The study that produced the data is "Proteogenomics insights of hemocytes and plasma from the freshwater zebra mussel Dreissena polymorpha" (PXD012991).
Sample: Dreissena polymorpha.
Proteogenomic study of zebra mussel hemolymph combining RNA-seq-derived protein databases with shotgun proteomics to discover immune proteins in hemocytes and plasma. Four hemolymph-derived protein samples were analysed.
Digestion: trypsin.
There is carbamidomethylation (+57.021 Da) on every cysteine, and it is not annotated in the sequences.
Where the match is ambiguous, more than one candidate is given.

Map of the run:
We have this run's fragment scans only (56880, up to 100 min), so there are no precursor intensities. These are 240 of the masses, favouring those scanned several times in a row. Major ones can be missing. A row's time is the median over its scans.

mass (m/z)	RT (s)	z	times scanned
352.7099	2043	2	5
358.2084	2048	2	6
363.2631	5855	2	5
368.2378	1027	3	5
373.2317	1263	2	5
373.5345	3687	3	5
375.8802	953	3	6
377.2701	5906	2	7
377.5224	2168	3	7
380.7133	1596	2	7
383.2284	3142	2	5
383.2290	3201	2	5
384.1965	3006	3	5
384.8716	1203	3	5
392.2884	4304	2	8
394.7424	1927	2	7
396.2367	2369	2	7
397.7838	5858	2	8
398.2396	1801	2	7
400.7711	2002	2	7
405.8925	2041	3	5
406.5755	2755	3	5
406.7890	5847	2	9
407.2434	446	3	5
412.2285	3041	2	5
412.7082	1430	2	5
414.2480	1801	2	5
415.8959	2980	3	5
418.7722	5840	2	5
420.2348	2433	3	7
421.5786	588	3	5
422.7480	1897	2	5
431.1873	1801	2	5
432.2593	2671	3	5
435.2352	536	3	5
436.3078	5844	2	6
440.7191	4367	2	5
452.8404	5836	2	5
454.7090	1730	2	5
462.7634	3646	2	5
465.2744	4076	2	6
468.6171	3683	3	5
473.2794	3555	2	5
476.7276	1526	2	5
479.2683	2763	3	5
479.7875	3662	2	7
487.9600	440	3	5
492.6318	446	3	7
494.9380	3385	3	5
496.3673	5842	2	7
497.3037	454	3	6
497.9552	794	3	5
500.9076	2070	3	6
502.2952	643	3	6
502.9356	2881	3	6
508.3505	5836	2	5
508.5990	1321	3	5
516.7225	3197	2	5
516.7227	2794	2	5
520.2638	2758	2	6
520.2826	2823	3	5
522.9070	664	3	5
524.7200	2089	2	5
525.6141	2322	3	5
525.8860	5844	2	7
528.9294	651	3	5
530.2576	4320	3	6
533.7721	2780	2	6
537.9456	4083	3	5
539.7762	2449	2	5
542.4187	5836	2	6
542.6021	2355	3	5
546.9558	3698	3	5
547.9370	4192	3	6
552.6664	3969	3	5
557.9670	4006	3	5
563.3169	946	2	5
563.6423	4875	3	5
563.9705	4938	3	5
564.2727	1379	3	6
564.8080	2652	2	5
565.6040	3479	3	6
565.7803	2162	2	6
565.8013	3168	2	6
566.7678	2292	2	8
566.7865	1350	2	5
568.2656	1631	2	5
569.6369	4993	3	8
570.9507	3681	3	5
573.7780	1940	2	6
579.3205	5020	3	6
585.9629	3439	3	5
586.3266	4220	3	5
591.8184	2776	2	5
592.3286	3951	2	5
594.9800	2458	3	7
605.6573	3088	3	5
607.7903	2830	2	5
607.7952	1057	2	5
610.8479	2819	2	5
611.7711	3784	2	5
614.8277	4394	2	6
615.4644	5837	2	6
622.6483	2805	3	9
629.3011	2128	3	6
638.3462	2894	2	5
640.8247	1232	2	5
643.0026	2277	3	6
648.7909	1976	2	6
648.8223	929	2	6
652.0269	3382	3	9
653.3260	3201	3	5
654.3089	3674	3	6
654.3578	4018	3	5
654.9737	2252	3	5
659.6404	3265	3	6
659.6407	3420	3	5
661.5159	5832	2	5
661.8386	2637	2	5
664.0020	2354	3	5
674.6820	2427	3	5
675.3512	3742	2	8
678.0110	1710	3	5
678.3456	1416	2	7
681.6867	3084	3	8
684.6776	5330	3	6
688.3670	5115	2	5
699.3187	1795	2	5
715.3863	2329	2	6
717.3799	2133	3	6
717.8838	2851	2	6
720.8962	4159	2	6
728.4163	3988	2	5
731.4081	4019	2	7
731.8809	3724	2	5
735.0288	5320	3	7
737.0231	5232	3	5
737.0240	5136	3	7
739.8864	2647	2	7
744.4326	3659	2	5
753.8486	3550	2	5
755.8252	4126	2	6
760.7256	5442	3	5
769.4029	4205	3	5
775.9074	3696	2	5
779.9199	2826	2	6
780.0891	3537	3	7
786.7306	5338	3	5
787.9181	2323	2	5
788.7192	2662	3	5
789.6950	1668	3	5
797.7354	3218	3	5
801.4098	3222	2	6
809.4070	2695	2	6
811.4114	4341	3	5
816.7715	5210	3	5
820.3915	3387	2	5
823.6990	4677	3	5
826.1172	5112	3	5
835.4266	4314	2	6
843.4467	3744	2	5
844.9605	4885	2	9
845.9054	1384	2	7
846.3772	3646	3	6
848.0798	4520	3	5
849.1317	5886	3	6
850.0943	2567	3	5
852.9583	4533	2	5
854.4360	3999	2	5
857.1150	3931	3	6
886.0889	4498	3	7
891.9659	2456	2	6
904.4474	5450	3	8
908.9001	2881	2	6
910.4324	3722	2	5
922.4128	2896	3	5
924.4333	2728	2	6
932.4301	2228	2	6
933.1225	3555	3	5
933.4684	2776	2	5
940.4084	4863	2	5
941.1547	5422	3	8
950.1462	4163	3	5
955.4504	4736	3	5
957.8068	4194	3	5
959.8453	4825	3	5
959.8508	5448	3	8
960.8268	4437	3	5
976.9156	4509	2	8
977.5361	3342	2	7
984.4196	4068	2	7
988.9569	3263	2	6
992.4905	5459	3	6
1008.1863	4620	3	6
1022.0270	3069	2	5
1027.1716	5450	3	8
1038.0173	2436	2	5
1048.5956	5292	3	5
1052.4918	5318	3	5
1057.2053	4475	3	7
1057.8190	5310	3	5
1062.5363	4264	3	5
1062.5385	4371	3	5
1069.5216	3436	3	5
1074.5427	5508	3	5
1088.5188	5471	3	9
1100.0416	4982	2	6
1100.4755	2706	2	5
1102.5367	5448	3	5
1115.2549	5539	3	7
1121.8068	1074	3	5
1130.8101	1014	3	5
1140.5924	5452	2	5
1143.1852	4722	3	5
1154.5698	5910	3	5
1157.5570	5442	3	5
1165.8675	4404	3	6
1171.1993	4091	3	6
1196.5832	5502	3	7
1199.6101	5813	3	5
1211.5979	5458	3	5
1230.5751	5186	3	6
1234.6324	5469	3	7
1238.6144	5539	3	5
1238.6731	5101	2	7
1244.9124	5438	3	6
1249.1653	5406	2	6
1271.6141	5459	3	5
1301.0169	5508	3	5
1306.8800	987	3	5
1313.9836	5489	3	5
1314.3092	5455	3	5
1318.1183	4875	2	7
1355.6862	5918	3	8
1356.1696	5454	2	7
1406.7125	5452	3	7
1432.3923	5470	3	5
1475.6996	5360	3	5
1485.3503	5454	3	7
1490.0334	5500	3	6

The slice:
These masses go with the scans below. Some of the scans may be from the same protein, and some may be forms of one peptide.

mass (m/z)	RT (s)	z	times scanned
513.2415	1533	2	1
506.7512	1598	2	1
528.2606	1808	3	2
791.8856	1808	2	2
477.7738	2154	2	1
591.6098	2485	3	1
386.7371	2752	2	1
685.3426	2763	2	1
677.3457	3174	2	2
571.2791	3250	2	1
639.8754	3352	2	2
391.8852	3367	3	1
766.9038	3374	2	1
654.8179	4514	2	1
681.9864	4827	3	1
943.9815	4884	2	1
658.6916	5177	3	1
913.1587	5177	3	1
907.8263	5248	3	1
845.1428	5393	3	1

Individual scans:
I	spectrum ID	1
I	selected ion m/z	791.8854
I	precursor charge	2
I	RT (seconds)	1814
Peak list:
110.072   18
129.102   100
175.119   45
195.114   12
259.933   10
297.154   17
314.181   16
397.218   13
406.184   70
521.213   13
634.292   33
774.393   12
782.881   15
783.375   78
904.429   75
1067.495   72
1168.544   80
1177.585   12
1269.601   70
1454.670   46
Interpretation: KGQTTYNGVIDCAR, probability 99%
Fragment assignments: 1168.54 y10+; 783.38 parent-NH3++; 904.43 y8+; 1067.50 y9+; 406.18 y3+; 1269.60 y11+; 1454.67 y13+; 175.12 y1+; 634.29 y5+; 297.15 b3-NH3+; 314.18 b3+; 782.88 parent-H2O++; 397.22 b4-H2O+; 521.21 y4+; 1177.59 b11+

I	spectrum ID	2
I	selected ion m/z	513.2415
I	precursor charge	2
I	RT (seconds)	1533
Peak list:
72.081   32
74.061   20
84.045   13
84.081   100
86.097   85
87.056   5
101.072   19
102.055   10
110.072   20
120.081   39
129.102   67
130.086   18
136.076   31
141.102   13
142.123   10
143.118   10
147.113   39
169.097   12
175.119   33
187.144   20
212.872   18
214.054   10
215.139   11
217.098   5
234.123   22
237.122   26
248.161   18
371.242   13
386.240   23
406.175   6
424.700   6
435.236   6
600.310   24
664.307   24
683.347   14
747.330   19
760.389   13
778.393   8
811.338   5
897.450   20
Interpretation: LTM[Oxidation]NDLM[Oxidation]R, probability 99%
Fragment assignments: 86.10 immonium L/I; 175.12 y1+; 600.31 y5-CH4SO+; 664.31 y5+; 74.06 immonium T; 187.14 a2+; 371.24 y3-CH4SO+; 215.14 b2+; 406.18 y6++; 435.24 y3+; 87.06 immonium N; 811.34 y6+

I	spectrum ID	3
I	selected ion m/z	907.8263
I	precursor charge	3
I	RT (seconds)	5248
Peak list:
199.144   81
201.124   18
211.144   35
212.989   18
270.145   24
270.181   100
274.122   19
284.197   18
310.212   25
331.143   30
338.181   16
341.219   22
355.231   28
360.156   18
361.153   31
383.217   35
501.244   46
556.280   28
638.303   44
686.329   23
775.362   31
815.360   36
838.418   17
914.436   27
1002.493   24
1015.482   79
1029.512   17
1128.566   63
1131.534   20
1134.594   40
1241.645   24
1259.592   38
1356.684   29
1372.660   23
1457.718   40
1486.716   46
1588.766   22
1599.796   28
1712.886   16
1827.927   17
Interpretation: VVAIAPIVMDLLNLQENLHHYYR, probability 99%
Fragment assignments: 270.18 b3+; 199.14 b2+; 501.24 y3+; 1486.72 y11+; 638.30 y4+; 1134.59 y18++; 1259.59 y9+; 211.14 int. PI; 775.36 y5+; 1599.80 y12+; 556.28 int. PIVMD; 355.23 int. VAIA; 310.21 int. PIV; 1002.49 y7+; 1372.66 y10+; 341.22 int. LLN; 1131.53 y8+; 360.16 int. MDL; 284.20 int. VAI; 1029.51 y16++; 1827.93 y14+; 338.18 y2+; 1712.89 y13+
Likely also present: SLCLMLGPDFMTDIITVETSDHAR, 3+, precursor 908.10. Ions: 201.12 b2+; 361.15 b3+; 383.22 y3+; 815.36 y7+; 914.44 y8+; 1015.48 y9+; 1128.57 y10+; 1241.65 y11+; 1457.72 y13+; 1588.77 y14+

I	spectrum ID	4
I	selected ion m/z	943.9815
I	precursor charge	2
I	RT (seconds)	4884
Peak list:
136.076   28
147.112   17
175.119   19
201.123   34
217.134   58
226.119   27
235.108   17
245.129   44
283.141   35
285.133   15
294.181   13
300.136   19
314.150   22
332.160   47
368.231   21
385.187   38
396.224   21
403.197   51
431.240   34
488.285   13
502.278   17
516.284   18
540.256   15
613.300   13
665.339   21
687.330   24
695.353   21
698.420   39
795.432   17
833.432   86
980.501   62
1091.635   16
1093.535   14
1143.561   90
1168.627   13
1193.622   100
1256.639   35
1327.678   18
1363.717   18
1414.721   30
Interpretation: DIPFSAIYFPAYAHFK, probability 99%
Fragment assignments: 1143.56 y9+; 833.43 y7+; 980.50 y8+; 217.13 int. PF-CO; 403.20 int. PFSA; 332.16 int. PFS; 245.13 int. PF; 1256.64 y10+; 201.12 a2+; 431.24 y3+; 1414.72 y12+; 136.08 immonium Y; 314.15 int. PFS-H2O; 665.34 y5+; 1327.68 y11+; 516.28 int. PFSAI; 235.11 int. FS; 147.11 y1+; 502.28 y4+; 540.26 int. PAYAH; 285.13 int. HF; 294.18 y2+; 613.30 b6-H2O+

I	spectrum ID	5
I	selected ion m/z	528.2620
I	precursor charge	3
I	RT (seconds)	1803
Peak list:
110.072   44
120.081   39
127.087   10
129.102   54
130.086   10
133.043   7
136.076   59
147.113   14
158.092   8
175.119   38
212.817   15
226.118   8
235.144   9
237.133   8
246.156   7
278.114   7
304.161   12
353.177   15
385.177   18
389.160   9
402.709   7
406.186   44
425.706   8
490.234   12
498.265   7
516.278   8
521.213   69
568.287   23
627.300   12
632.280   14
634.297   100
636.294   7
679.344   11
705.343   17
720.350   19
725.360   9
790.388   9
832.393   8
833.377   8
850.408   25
The same neutral mass as scan 1, in a different charge state and at about the same time. Recurring here: that scan's y1+, y3+, y4+ and y5+.
Interpretation: KGQTTYNGVIDCAR, probability 99%
Fragment assignments: 634.30 y5+; 521.21 y4+; 136.08 immonium Y; 406.19 y3+; 175.12 y1+; 850.41 b8+; 679.34 b6+; 790.39 y7+; 389.16 y3-NH3+; 516.28 b5+; 833.38 b8-NH3+; 158.09 y1-NH3+; 425.71 b8++; 832.39 b8-H2O+; 498.27 b5-H2O+; 133.04 immonium C(cam); 278.11 int. YN; 246.16 y2+

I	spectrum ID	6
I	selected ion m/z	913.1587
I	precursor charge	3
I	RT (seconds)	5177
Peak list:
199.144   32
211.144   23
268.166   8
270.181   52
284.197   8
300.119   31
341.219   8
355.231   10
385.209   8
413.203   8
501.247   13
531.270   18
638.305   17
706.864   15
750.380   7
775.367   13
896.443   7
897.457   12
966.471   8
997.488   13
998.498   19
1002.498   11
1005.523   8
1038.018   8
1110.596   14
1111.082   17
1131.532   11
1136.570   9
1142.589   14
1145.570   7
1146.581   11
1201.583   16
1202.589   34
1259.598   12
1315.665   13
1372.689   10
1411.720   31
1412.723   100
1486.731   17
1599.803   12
Compared with scan 3, this peptide measures about 16.00 Da heavier. Recurring here: that scan's y4+, y5+, y7+, y8+, y9+, y10+, y11+ and y12+. Shifted by that mass, divided by the ion's charge: that scan's y18++ to 1142.59.
Interpretation: VVAIAPIVM[Oxidation]DLLNLQENLHHYYR, probability 99%
Fragment assignments: 270.18 b3+; 199.14 b2+; 1486.73 y11+; 638.31 y4+; 1142.59 y18++; 1110.60 b20-NH3++; 775.37 y5+; 501.25 y3+; 1259.60 y9+; 1599.80 y12+; 1002.50 y7+; 1131.53 y8+; 1372.69 y10+; 341.22 int. LLN; 284.20 int. VAI
Likely also present: SDPIPLGFTFAFPCVR, 2+, precursor 912.46. Ions: 300.12 b3+; 413.20 b4+; 531.27 y4+; 896.44 y7+; 1146.58 b11+; 1201.58 y10+; 1411.72 y12+

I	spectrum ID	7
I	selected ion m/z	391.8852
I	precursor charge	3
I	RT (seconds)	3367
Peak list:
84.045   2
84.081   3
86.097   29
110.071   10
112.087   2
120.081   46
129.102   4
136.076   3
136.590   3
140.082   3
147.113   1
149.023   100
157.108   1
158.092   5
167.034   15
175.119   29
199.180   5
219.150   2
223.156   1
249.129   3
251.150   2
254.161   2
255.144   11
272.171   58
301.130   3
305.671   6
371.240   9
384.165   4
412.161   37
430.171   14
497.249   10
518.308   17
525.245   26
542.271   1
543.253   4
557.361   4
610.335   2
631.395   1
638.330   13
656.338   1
Interpretation: EYHIIFVPR, probability 99%
Fragment assignments: 272.17 y2+; 120.08 immonium F; 412.16 b3-H2O+; 86.10 immonium L/I; 175.12 y1+; 525.25 b4-H2O+; 518.31 y4+; 430.17 b3+; 638.33 b5-H2O+; 255.14 y2-NH3+; 110.07 immonium H; 371.24 y3+; 158.09 y1-NH3+; 543.25 b4+; 136.08 immonium Y; 136.59 y2++; 301.13 int. YH; 112.09 immonium R-NH3; 254.16 y2-H2O+; 84.05 immonium E-H2O; 251.15 int. HI; 223.16 int. HI-CO; 631.40 y5+; 656.34 b5+; 157.11 y1-H2O+

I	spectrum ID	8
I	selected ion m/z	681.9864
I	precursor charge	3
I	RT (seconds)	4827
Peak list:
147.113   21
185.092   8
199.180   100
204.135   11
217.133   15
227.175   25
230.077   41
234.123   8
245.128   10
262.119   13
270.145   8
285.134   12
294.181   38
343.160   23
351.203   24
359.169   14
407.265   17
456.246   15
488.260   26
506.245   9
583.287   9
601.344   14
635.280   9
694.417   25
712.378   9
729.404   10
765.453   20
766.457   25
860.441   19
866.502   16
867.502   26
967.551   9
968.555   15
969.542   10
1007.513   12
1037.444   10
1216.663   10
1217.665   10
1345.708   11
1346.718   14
Interpretation: IPFNFECEFMQLHFGK, probability 99%
Fragment assignments: 488.26 y4+; 351.20 y3+; 147.11 y1+; 860.44 y7+; 601.34 y5+; 359.17 int. PFN; 1007.51 y8+; 204.14 y2+; 729.40 y6+; 1037.44 b8+; 635.28 int. PFNFE; 712.38 y6-NH3+

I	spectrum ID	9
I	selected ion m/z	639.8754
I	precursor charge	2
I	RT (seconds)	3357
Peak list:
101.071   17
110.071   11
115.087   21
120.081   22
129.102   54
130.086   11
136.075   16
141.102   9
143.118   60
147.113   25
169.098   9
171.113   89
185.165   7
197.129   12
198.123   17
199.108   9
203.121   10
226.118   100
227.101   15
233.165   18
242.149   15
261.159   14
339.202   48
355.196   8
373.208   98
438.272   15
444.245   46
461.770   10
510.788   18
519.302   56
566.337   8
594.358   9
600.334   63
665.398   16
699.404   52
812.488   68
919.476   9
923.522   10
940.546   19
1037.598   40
Interpretation: GLAPQLVGVAPEK, probability 99%
Fragment assignments: 226.12 int. PQ; 373.21 y3+; 171.11 b2+; 812.49 y8+; 600.33 y6+; 143.12 a2+; 519.30 y10++; 129.10 y1-H2O+; 699.40 y7+; 339.20 b4+; 444.25 y4+; 1037.60 y10+; 147.11 y1+; 940.55 y9+; 510.79 y10-NH3++; 198.12 int. PQ-CO; 101.07 immonium Q; 242.15 b3+; 438.27 int. PQLV; 227.10 int. PE; 130.09 y1-NH3+; 461.77 y9-H2O++; 923.52 y9-NH3+; 199.11 int. PE-CO; 594.36 int. PQLVGV; 169.10 int. AP; 141.10 int. AP-CO; 355.20 y3-H2O+

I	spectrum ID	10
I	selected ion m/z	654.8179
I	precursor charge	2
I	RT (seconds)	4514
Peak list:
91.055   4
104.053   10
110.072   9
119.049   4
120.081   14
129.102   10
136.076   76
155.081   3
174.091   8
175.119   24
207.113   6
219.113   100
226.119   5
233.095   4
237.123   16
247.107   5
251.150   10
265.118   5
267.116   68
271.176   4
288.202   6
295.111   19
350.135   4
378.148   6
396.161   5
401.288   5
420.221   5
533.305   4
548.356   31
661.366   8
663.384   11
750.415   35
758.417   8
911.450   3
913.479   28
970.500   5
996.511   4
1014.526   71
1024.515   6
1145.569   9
Interpretation: YMTYSDFILR, probability 99%
Fragment assignments: 136.08 immonium Y; 1014.53 y8+; 267.12 a2+; 750.42 y6+; 548.36 y4+; 913.48 y7+; 175.12 y1+; 295.11 b2+; 237.12 int. TY-CO; 120.08 immonium F; 663.38 y5+; 104.05 immonium M; 1145.57 y9+; 378.15 b3-H2O+; 288.20 y2+; 401.29 y3+; 247.11 int. TY-H2O; 396.16 b3+; 265.12 int. TY; 233.10 int. MT; 271.18 y2-NH3+; 350.14 int. SDF; 996.51 y8-H2O+

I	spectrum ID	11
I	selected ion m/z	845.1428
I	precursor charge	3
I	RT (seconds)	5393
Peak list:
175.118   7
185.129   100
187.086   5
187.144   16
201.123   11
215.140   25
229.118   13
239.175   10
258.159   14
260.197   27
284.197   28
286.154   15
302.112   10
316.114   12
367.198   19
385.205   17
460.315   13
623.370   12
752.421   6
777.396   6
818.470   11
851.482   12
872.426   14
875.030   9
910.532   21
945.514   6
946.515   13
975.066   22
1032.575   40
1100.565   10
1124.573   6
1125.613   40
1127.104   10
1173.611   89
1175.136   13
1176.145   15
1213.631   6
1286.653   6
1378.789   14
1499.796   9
Interpretation: ALVWDEALTRPFGLIVEYSLLK, probability 99%
Fragment assignments: 185.13 b2+; 1032.58 y18++; 1125.61 y19++; 284.20 b3+; 260.20 y2+; 215.14 int. LT; 975.07 y17++; 910.53 y16++; 187.14 y3++; 286.15 int. VW; 1378.79 y12+; 258.16 int. VW-CO; 1175.14 y20++; 460.32 y4+; 229.12 int. VE; 623.37 y5+; 316.11 int. DEA; 851.48 y7+; 201.12 int. SL; 818.47 y14++; 302.11 int. WD; 875.03 y15++; 752.42 y6+

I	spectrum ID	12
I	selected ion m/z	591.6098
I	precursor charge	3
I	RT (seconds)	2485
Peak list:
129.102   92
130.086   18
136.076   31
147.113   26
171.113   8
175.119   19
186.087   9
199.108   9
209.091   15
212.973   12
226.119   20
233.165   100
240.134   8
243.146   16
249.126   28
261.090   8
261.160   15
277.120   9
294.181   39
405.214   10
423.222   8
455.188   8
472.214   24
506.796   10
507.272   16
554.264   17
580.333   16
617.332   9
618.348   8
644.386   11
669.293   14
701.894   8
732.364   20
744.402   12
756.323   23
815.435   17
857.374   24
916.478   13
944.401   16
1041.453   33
Interpretation: FINKNDPSTSDMEFK, probability 99%
Fragment assignments: 233.17 a2+; 129.10 y1-H2O+; 294.18 y2+; 1041.45 y9+; 147.11 y1+; 472.21 int. NKND; 857.37 y7+; 756.32 y6+; 732.36 b6+; 130.09 y1-NH3+; 554.26 y4+; 944.40 y8+; 243.15 b2-H2O+; 261.16 b2+; 669.29 y5+; 405.21 y3-H2O+; 277.12 int. EF; 261.09 int. ME; 423.22 y3+

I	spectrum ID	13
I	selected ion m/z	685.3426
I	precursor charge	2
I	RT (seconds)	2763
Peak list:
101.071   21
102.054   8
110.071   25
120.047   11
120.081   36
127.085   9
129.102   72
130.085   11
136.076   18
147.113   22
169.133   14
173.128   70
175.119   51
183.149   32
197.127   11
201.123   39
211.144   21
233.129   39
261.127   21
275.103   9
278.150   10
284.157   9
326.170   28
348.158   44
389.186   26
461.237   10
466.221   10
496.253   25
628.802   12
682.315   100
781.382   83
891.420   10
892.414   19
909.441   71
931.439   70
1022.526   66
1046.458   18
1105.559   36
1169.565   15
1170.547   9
Interpretation: TVM[Oxidation]LQVGESAYR, probability 99%
Fragment assignments: 682.32 y6+; 781.38 y7+; 909.44 y8+; 173.13 a2+; 1022.53 y9+; 175.12 y1+; 348.16 b3+; 201.12 b2+; 1105.56 y10-CH4SO+; 389.19 int. M[Oxidation]LQ; 496.25 y4+; 101.07 immonium Q; 261.13 int. M[Oxidation]L; 892.41 y8-NH3+; 136.08 immonium Y; 1169.57 y10+; 102.05 immonium E

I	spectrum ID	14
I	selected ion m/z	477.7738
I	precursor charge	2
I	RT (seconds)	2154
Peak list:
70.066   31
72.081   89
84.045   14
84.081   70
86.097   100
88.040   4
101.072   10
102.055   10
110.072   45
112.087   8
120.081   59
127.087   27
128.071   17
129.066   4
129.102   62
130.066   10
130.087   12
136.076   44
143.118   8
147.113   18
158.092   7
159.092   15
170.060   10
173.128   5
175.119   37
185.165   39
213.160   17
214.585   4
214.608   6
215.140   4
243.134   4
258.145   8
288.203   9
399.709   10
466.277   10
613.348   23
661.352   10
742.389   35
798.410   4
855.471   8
Interpretation: VLEFYKR, probability 99%
Fragment assignments: 86.10 immonium L/I; 72.08 immonium V; 84.08 immonium K-NH3; 120.08 immonium F; 136.08 immonium Y; 185.17 a2+; 175.12 y1+; 742.39 y5+; 613.35 y4+; 213.16 b2+; 84.05 immonium E-H2O; 466.28 y3+; 102.06 immonium E; 112.09 immonium R-NH3; 855.47 y6+; 158.09 y1-NH3+; 243.13 int. LE; 215.14 int. LE-CO

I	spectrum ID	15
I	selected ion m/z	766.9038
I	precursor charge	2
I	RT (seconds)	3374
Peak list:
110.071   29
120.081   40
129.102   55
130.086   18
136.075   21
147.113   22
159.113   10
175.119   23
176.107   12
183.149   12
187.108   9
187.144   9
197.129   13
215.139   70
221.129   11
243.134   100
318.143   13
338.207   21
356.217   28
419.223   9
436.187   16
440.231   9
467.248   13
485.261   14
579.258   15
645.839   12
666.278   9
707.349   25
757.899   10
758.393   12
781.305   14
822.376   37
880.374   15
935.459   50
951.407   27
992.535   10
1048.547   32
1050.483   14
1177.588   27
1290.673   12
Interpretation: ELLEILDKCNGTK, probability 99%
Fragment assignments: 243.13 b2+; 215.14 a2+; 129.10 y1-H2O+; 935.46 y8+; 822.38 y7+; 1048.55 y9+; 356.22 b3+; 1177.59 y10+; 707.35 y6+; 147.11 y1+; 338.21 b3-H2O+; 130.09 y1-NH3+; 579.26 y5+; 485.26 b4+; 467.25 b4-H2O+; 645.84 y11++; 758.39 parent-NH3++; 1290.67 y11+; 757.90 parent-H2O++; 419.22 y4+

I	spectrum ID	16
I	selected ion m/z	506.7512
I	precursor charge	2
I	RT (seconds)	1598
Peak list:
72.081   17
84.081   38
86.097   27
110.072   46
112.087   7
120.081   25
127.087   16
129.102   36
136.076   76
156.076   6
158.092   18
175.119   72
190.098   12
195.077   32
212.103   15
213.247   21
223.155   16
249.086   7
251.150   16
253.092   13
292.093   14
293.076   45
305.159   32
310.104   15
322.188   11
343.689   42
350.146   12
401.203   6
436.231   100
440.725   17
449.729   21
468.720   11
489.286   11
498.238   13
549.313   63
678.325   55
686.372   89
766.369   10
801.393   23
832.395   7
Interpretation: NPDHIGGFR, probability 99%
Fragment assignments: 436.23 y4+; 686.37 y6+; 175.12 y1+; 549.31 y5+; 110.07 immonium H; 343.69 y6++; 305.16 y2-NH3+; 195.08 b2-NH3+; 86.10 immonium L/I; 120.08 immonium F; 801.39 y7+; 449.73 y8++; 158.09 y1-NH3+; 440.73 y8-H2O++; 251.15 int. HI; 223.16 int. HI-CO; 212.10 b2+; 310.10 b3-NH3+; 253.09 int. DH; 498.24 parent-NH3++; 350.15 int. PDH; 322.19 y2+; 112.09 immonium R-NH3; 401.20 y7++

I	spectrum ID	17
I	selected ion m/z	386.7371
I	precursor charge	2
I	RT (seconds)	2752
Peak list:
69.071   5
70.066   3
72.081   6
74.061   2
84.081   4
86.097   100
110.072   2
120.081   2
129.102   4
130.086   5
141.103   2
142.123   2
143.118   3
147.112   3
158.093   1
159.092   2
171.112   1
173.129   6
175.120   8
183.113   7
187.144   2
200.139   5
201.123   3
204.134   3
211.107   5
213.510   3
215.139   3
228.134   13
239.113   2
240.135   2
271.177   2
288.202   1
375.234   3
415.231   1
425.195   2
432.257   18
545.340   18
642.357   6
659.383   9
Interpretation: INLGSLR, probability 98%
Fragment assignments: 86.10 immonium L/I; 545.34 y5+; 432.26 y4+; 228.13 b2+; 659.38 y6+; 175.12 y1+; 183.11 int. SL-H2O; 173.13 int. SL-CO; 642.36 y6-NH3+; 200.14 a2+; 211.11 b2-NH3+; 375.23 y3+; 201.12 int. SL; 143.12 int. LG-CO; 271.18 y2-NH3+; 171.11 int. LG; 288.20 y2+; 158.09 y1-NH3+; 415.23 y4-NH3+

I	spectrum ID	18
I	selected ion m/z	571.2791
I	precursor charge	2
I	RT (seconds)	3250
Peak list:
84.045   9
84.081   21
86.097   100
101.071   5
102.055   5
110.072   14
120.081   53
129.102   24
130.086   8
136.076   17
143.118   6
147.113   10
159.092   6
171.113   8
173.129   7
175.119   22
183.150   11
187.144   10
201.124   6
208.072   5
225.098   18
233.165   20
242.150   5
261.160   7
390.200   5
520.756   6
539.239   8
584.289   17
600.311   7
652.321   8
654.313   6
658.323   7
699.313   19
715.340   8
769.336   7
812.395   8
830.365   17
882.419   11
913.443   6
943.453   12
Interpretation: TPLDDYVYR, probability 99%
Fragment assignments: 86.10 immonium L/I; 175.12 y1+; 136.08 immonium Y; 830.37 y6+; 943.45 y7+; 171.11 a2+; 715.34 y5+; 600.31 y4+; 520.76 y8++

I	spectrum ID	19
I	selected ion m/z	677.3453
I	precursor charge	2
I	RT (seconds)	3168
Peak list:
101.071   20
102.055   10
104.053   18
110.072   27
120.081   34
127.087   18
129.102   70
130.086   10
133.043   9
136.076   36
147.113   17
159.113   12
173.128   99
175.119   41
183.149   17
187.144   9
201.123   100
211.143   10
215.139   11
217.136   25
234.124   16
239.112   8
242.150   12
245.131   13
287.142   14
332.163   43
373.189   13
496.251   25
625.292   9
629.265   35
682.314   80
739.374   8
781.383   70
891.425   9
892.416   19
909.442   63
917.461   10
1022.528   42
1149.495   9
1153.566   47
Relative to scan 13, the neutral mass is about 15.99 Da lighter. Recurring here: that scan's b2+, y1+, y4+, y6+, y7+, y8+ and y9+. Shifted by that mass: scan 13's b3+ to 332.16, y10+ to 1153.57.
Interpretation: TVMLQVGESAYR, probability 99%
Fragment assignments: 201.12 b2+; 173.13 a2+; 682.31 y6+; 781.38 y7+; 909.44 y8+; 1153.57 y10+; 332.16 b3+; 1022.53 y9+; 175.12 y1+; 136.08 immonium Y; 217.14 int. ML-CO; 496.25 y4+; 101.07 immonium Q; 892.42 y8-NH3+; 104.05 immonium M; 373.19 int. MLQ; 245.13 int. ML; 242.15 int. LQ; 102.06 immonium E; 891.43 y8-H2O+; 625.29 y5+

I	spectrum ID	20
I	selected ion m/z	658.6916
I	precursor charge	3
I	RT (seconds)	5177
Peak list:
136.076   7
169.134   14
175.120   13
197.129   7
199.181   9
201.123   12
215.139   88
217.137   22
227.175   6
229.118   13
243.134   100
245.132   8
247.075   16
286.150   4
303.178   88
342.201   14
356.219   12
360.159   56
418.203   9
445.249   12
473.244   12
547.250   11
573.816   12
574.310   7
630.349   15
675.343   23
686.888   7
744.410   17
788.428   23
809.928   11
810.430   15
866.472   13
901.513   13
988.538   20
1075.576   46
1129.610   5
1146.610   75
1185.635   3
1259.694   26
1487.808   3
Interpretation: LELMDLIASSLLKEDQR, probability 99%
Fragment assignments: 243.13 b2+; 303.18 y2+; 215.14 a2+; 1146.61 y10+; 360.16 int. LMD; 1075.58 y9+; 1259.69 y11+; 675.34 y5+; 788.43 y6+; 217.14 int. LM-CO; 988.54 y8+; 744.41 y13++; 247.08 int. MD; 630.35 y11++; 810.43 y14++ iso1; 342.20 int. DLI; 901.51 y7+; 229.12 int. DL; 866.47 y15++; 175.12 y1+; 201.12 int. SL; 356.22 b3+; 573.82 y10++; 473.24 int. LMDL; 547.25 y4+; 809.93 y14++; 418.20 y3+; 199.18 int. LI-CO; 245.13 int. LM; 686.89 y12++; 227.18 int. LI; 286.15 y2-NH3+; 1487.81 y13+

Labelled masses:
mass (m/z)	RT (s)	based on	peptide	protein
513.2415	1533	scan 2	LTM[Oxidation]NDLM[Oxidation]R	EF-hand domain-containing protein (A0A9D4RIF1)
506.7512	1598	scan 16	NPDHIGGFR	EF-hand domain-containing protein (A0A9D4RIF1)
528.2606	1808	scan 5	KGQTTYNGVIDCAR	EF-hand domain-containing protein (A0A9D4RIF1)
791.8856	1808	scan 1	KGQTTYNGVIDCAR	EF-hand domain-containing protein (A0A9D4RIF1)
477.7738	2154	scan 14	VLEFYKR	Vacuolar protein sorting-associated protein 33A (A0A9D4MY64)
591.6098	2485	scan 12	FINKNDPSTSDMEFK	Vacuolar protein sorting-associated protein 33A (A0A9D4MY64)
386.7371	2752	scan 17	INLGSLR	Vacuolar protein sorting-associated protein 33A (A0A9D4MY64)
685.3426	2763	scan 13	TVM[Oxidation]LQVGESAYR	EF-hand domain-containing protein (A0A9D4RIF1)
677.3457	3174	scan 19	TVMLQVGESAYR	EF-hand domain-containing protein (A0A9D4RIF1)
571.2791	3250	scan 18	TPLDDYVYR	Uncharacterized protein (A0A9D4RMP5)
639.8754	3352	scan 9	GLAPQLVGVAPEK	EF-hand domain-containing protein (A0A9D4RIF1)
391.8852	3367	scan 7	EYHIIFVPR	Vacuolar protein sorting-associated protein 33A (A0A9D4MY64)
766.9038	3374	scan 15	ELLEILDKCNGTK	Vacuolar protein sorting-associated protein 33A (A0A9D4MY64)
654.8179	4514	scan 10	YMTYSDFILR	EF-hand domain-containing protein (A0A9D4RIF1)
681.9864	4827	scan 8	IPFNFECEFMQLHFGK	EF-hand domain-containing protein (A0A9D4RIF1)
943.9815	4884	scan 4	DIPFSAIYFPAYAHFK	EF-hand domain-containing protein (A0A9D4RIF1)
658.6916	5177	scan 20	LELMDLIASSLLKEDQR	Vacuolar protein sorting-associated protein 33A (A0A9D4MY64)
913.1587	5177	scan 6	VVAIAPIVM[Oxidation]DLLNLQENLHHYYR	Uncharacterized protein (A0A9D4RMP5)
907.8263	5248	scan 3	VVAIAPIVMDLLNLQENLHHYYR	Uncharacterized protein (A0A9D4RMP5)
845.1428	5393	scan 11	ALVWDEALTRPFGLIVEYSLLK	Vacuolar protein sorting-associated protein 33A (A0A9D4MY64)

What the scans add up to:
- Scans 1, 2, 4, 5, 8, 9, 10, 13, 16 and 19: 8 peptides of EF-hand domain-containing protein (DPMN_031890, A0A9D4RIF1). These scans cover residues 59-68, 150-165, 355-366, 427-439, 443-450, 528-543, 589-602 and 668-676 of its 705 residues.
- Scans 3, 6 and 18: 2 peptides of Uncharacterized protein (DPMN_035212, A0A9D4RMP5). These scans cover residues 24-32 and 725-747 of its 986 residues.
- Scans 7, 11, 12, 14, 15, 17 and 20: 7 peptides of Vacuolar protein sorting-associated protein 33A (DPMN_009494, A0A9D4MY64). These scans cover residues 14-20, 26-60, 93-109, 115-123, 275-289 and 428-434 of its 457 residues.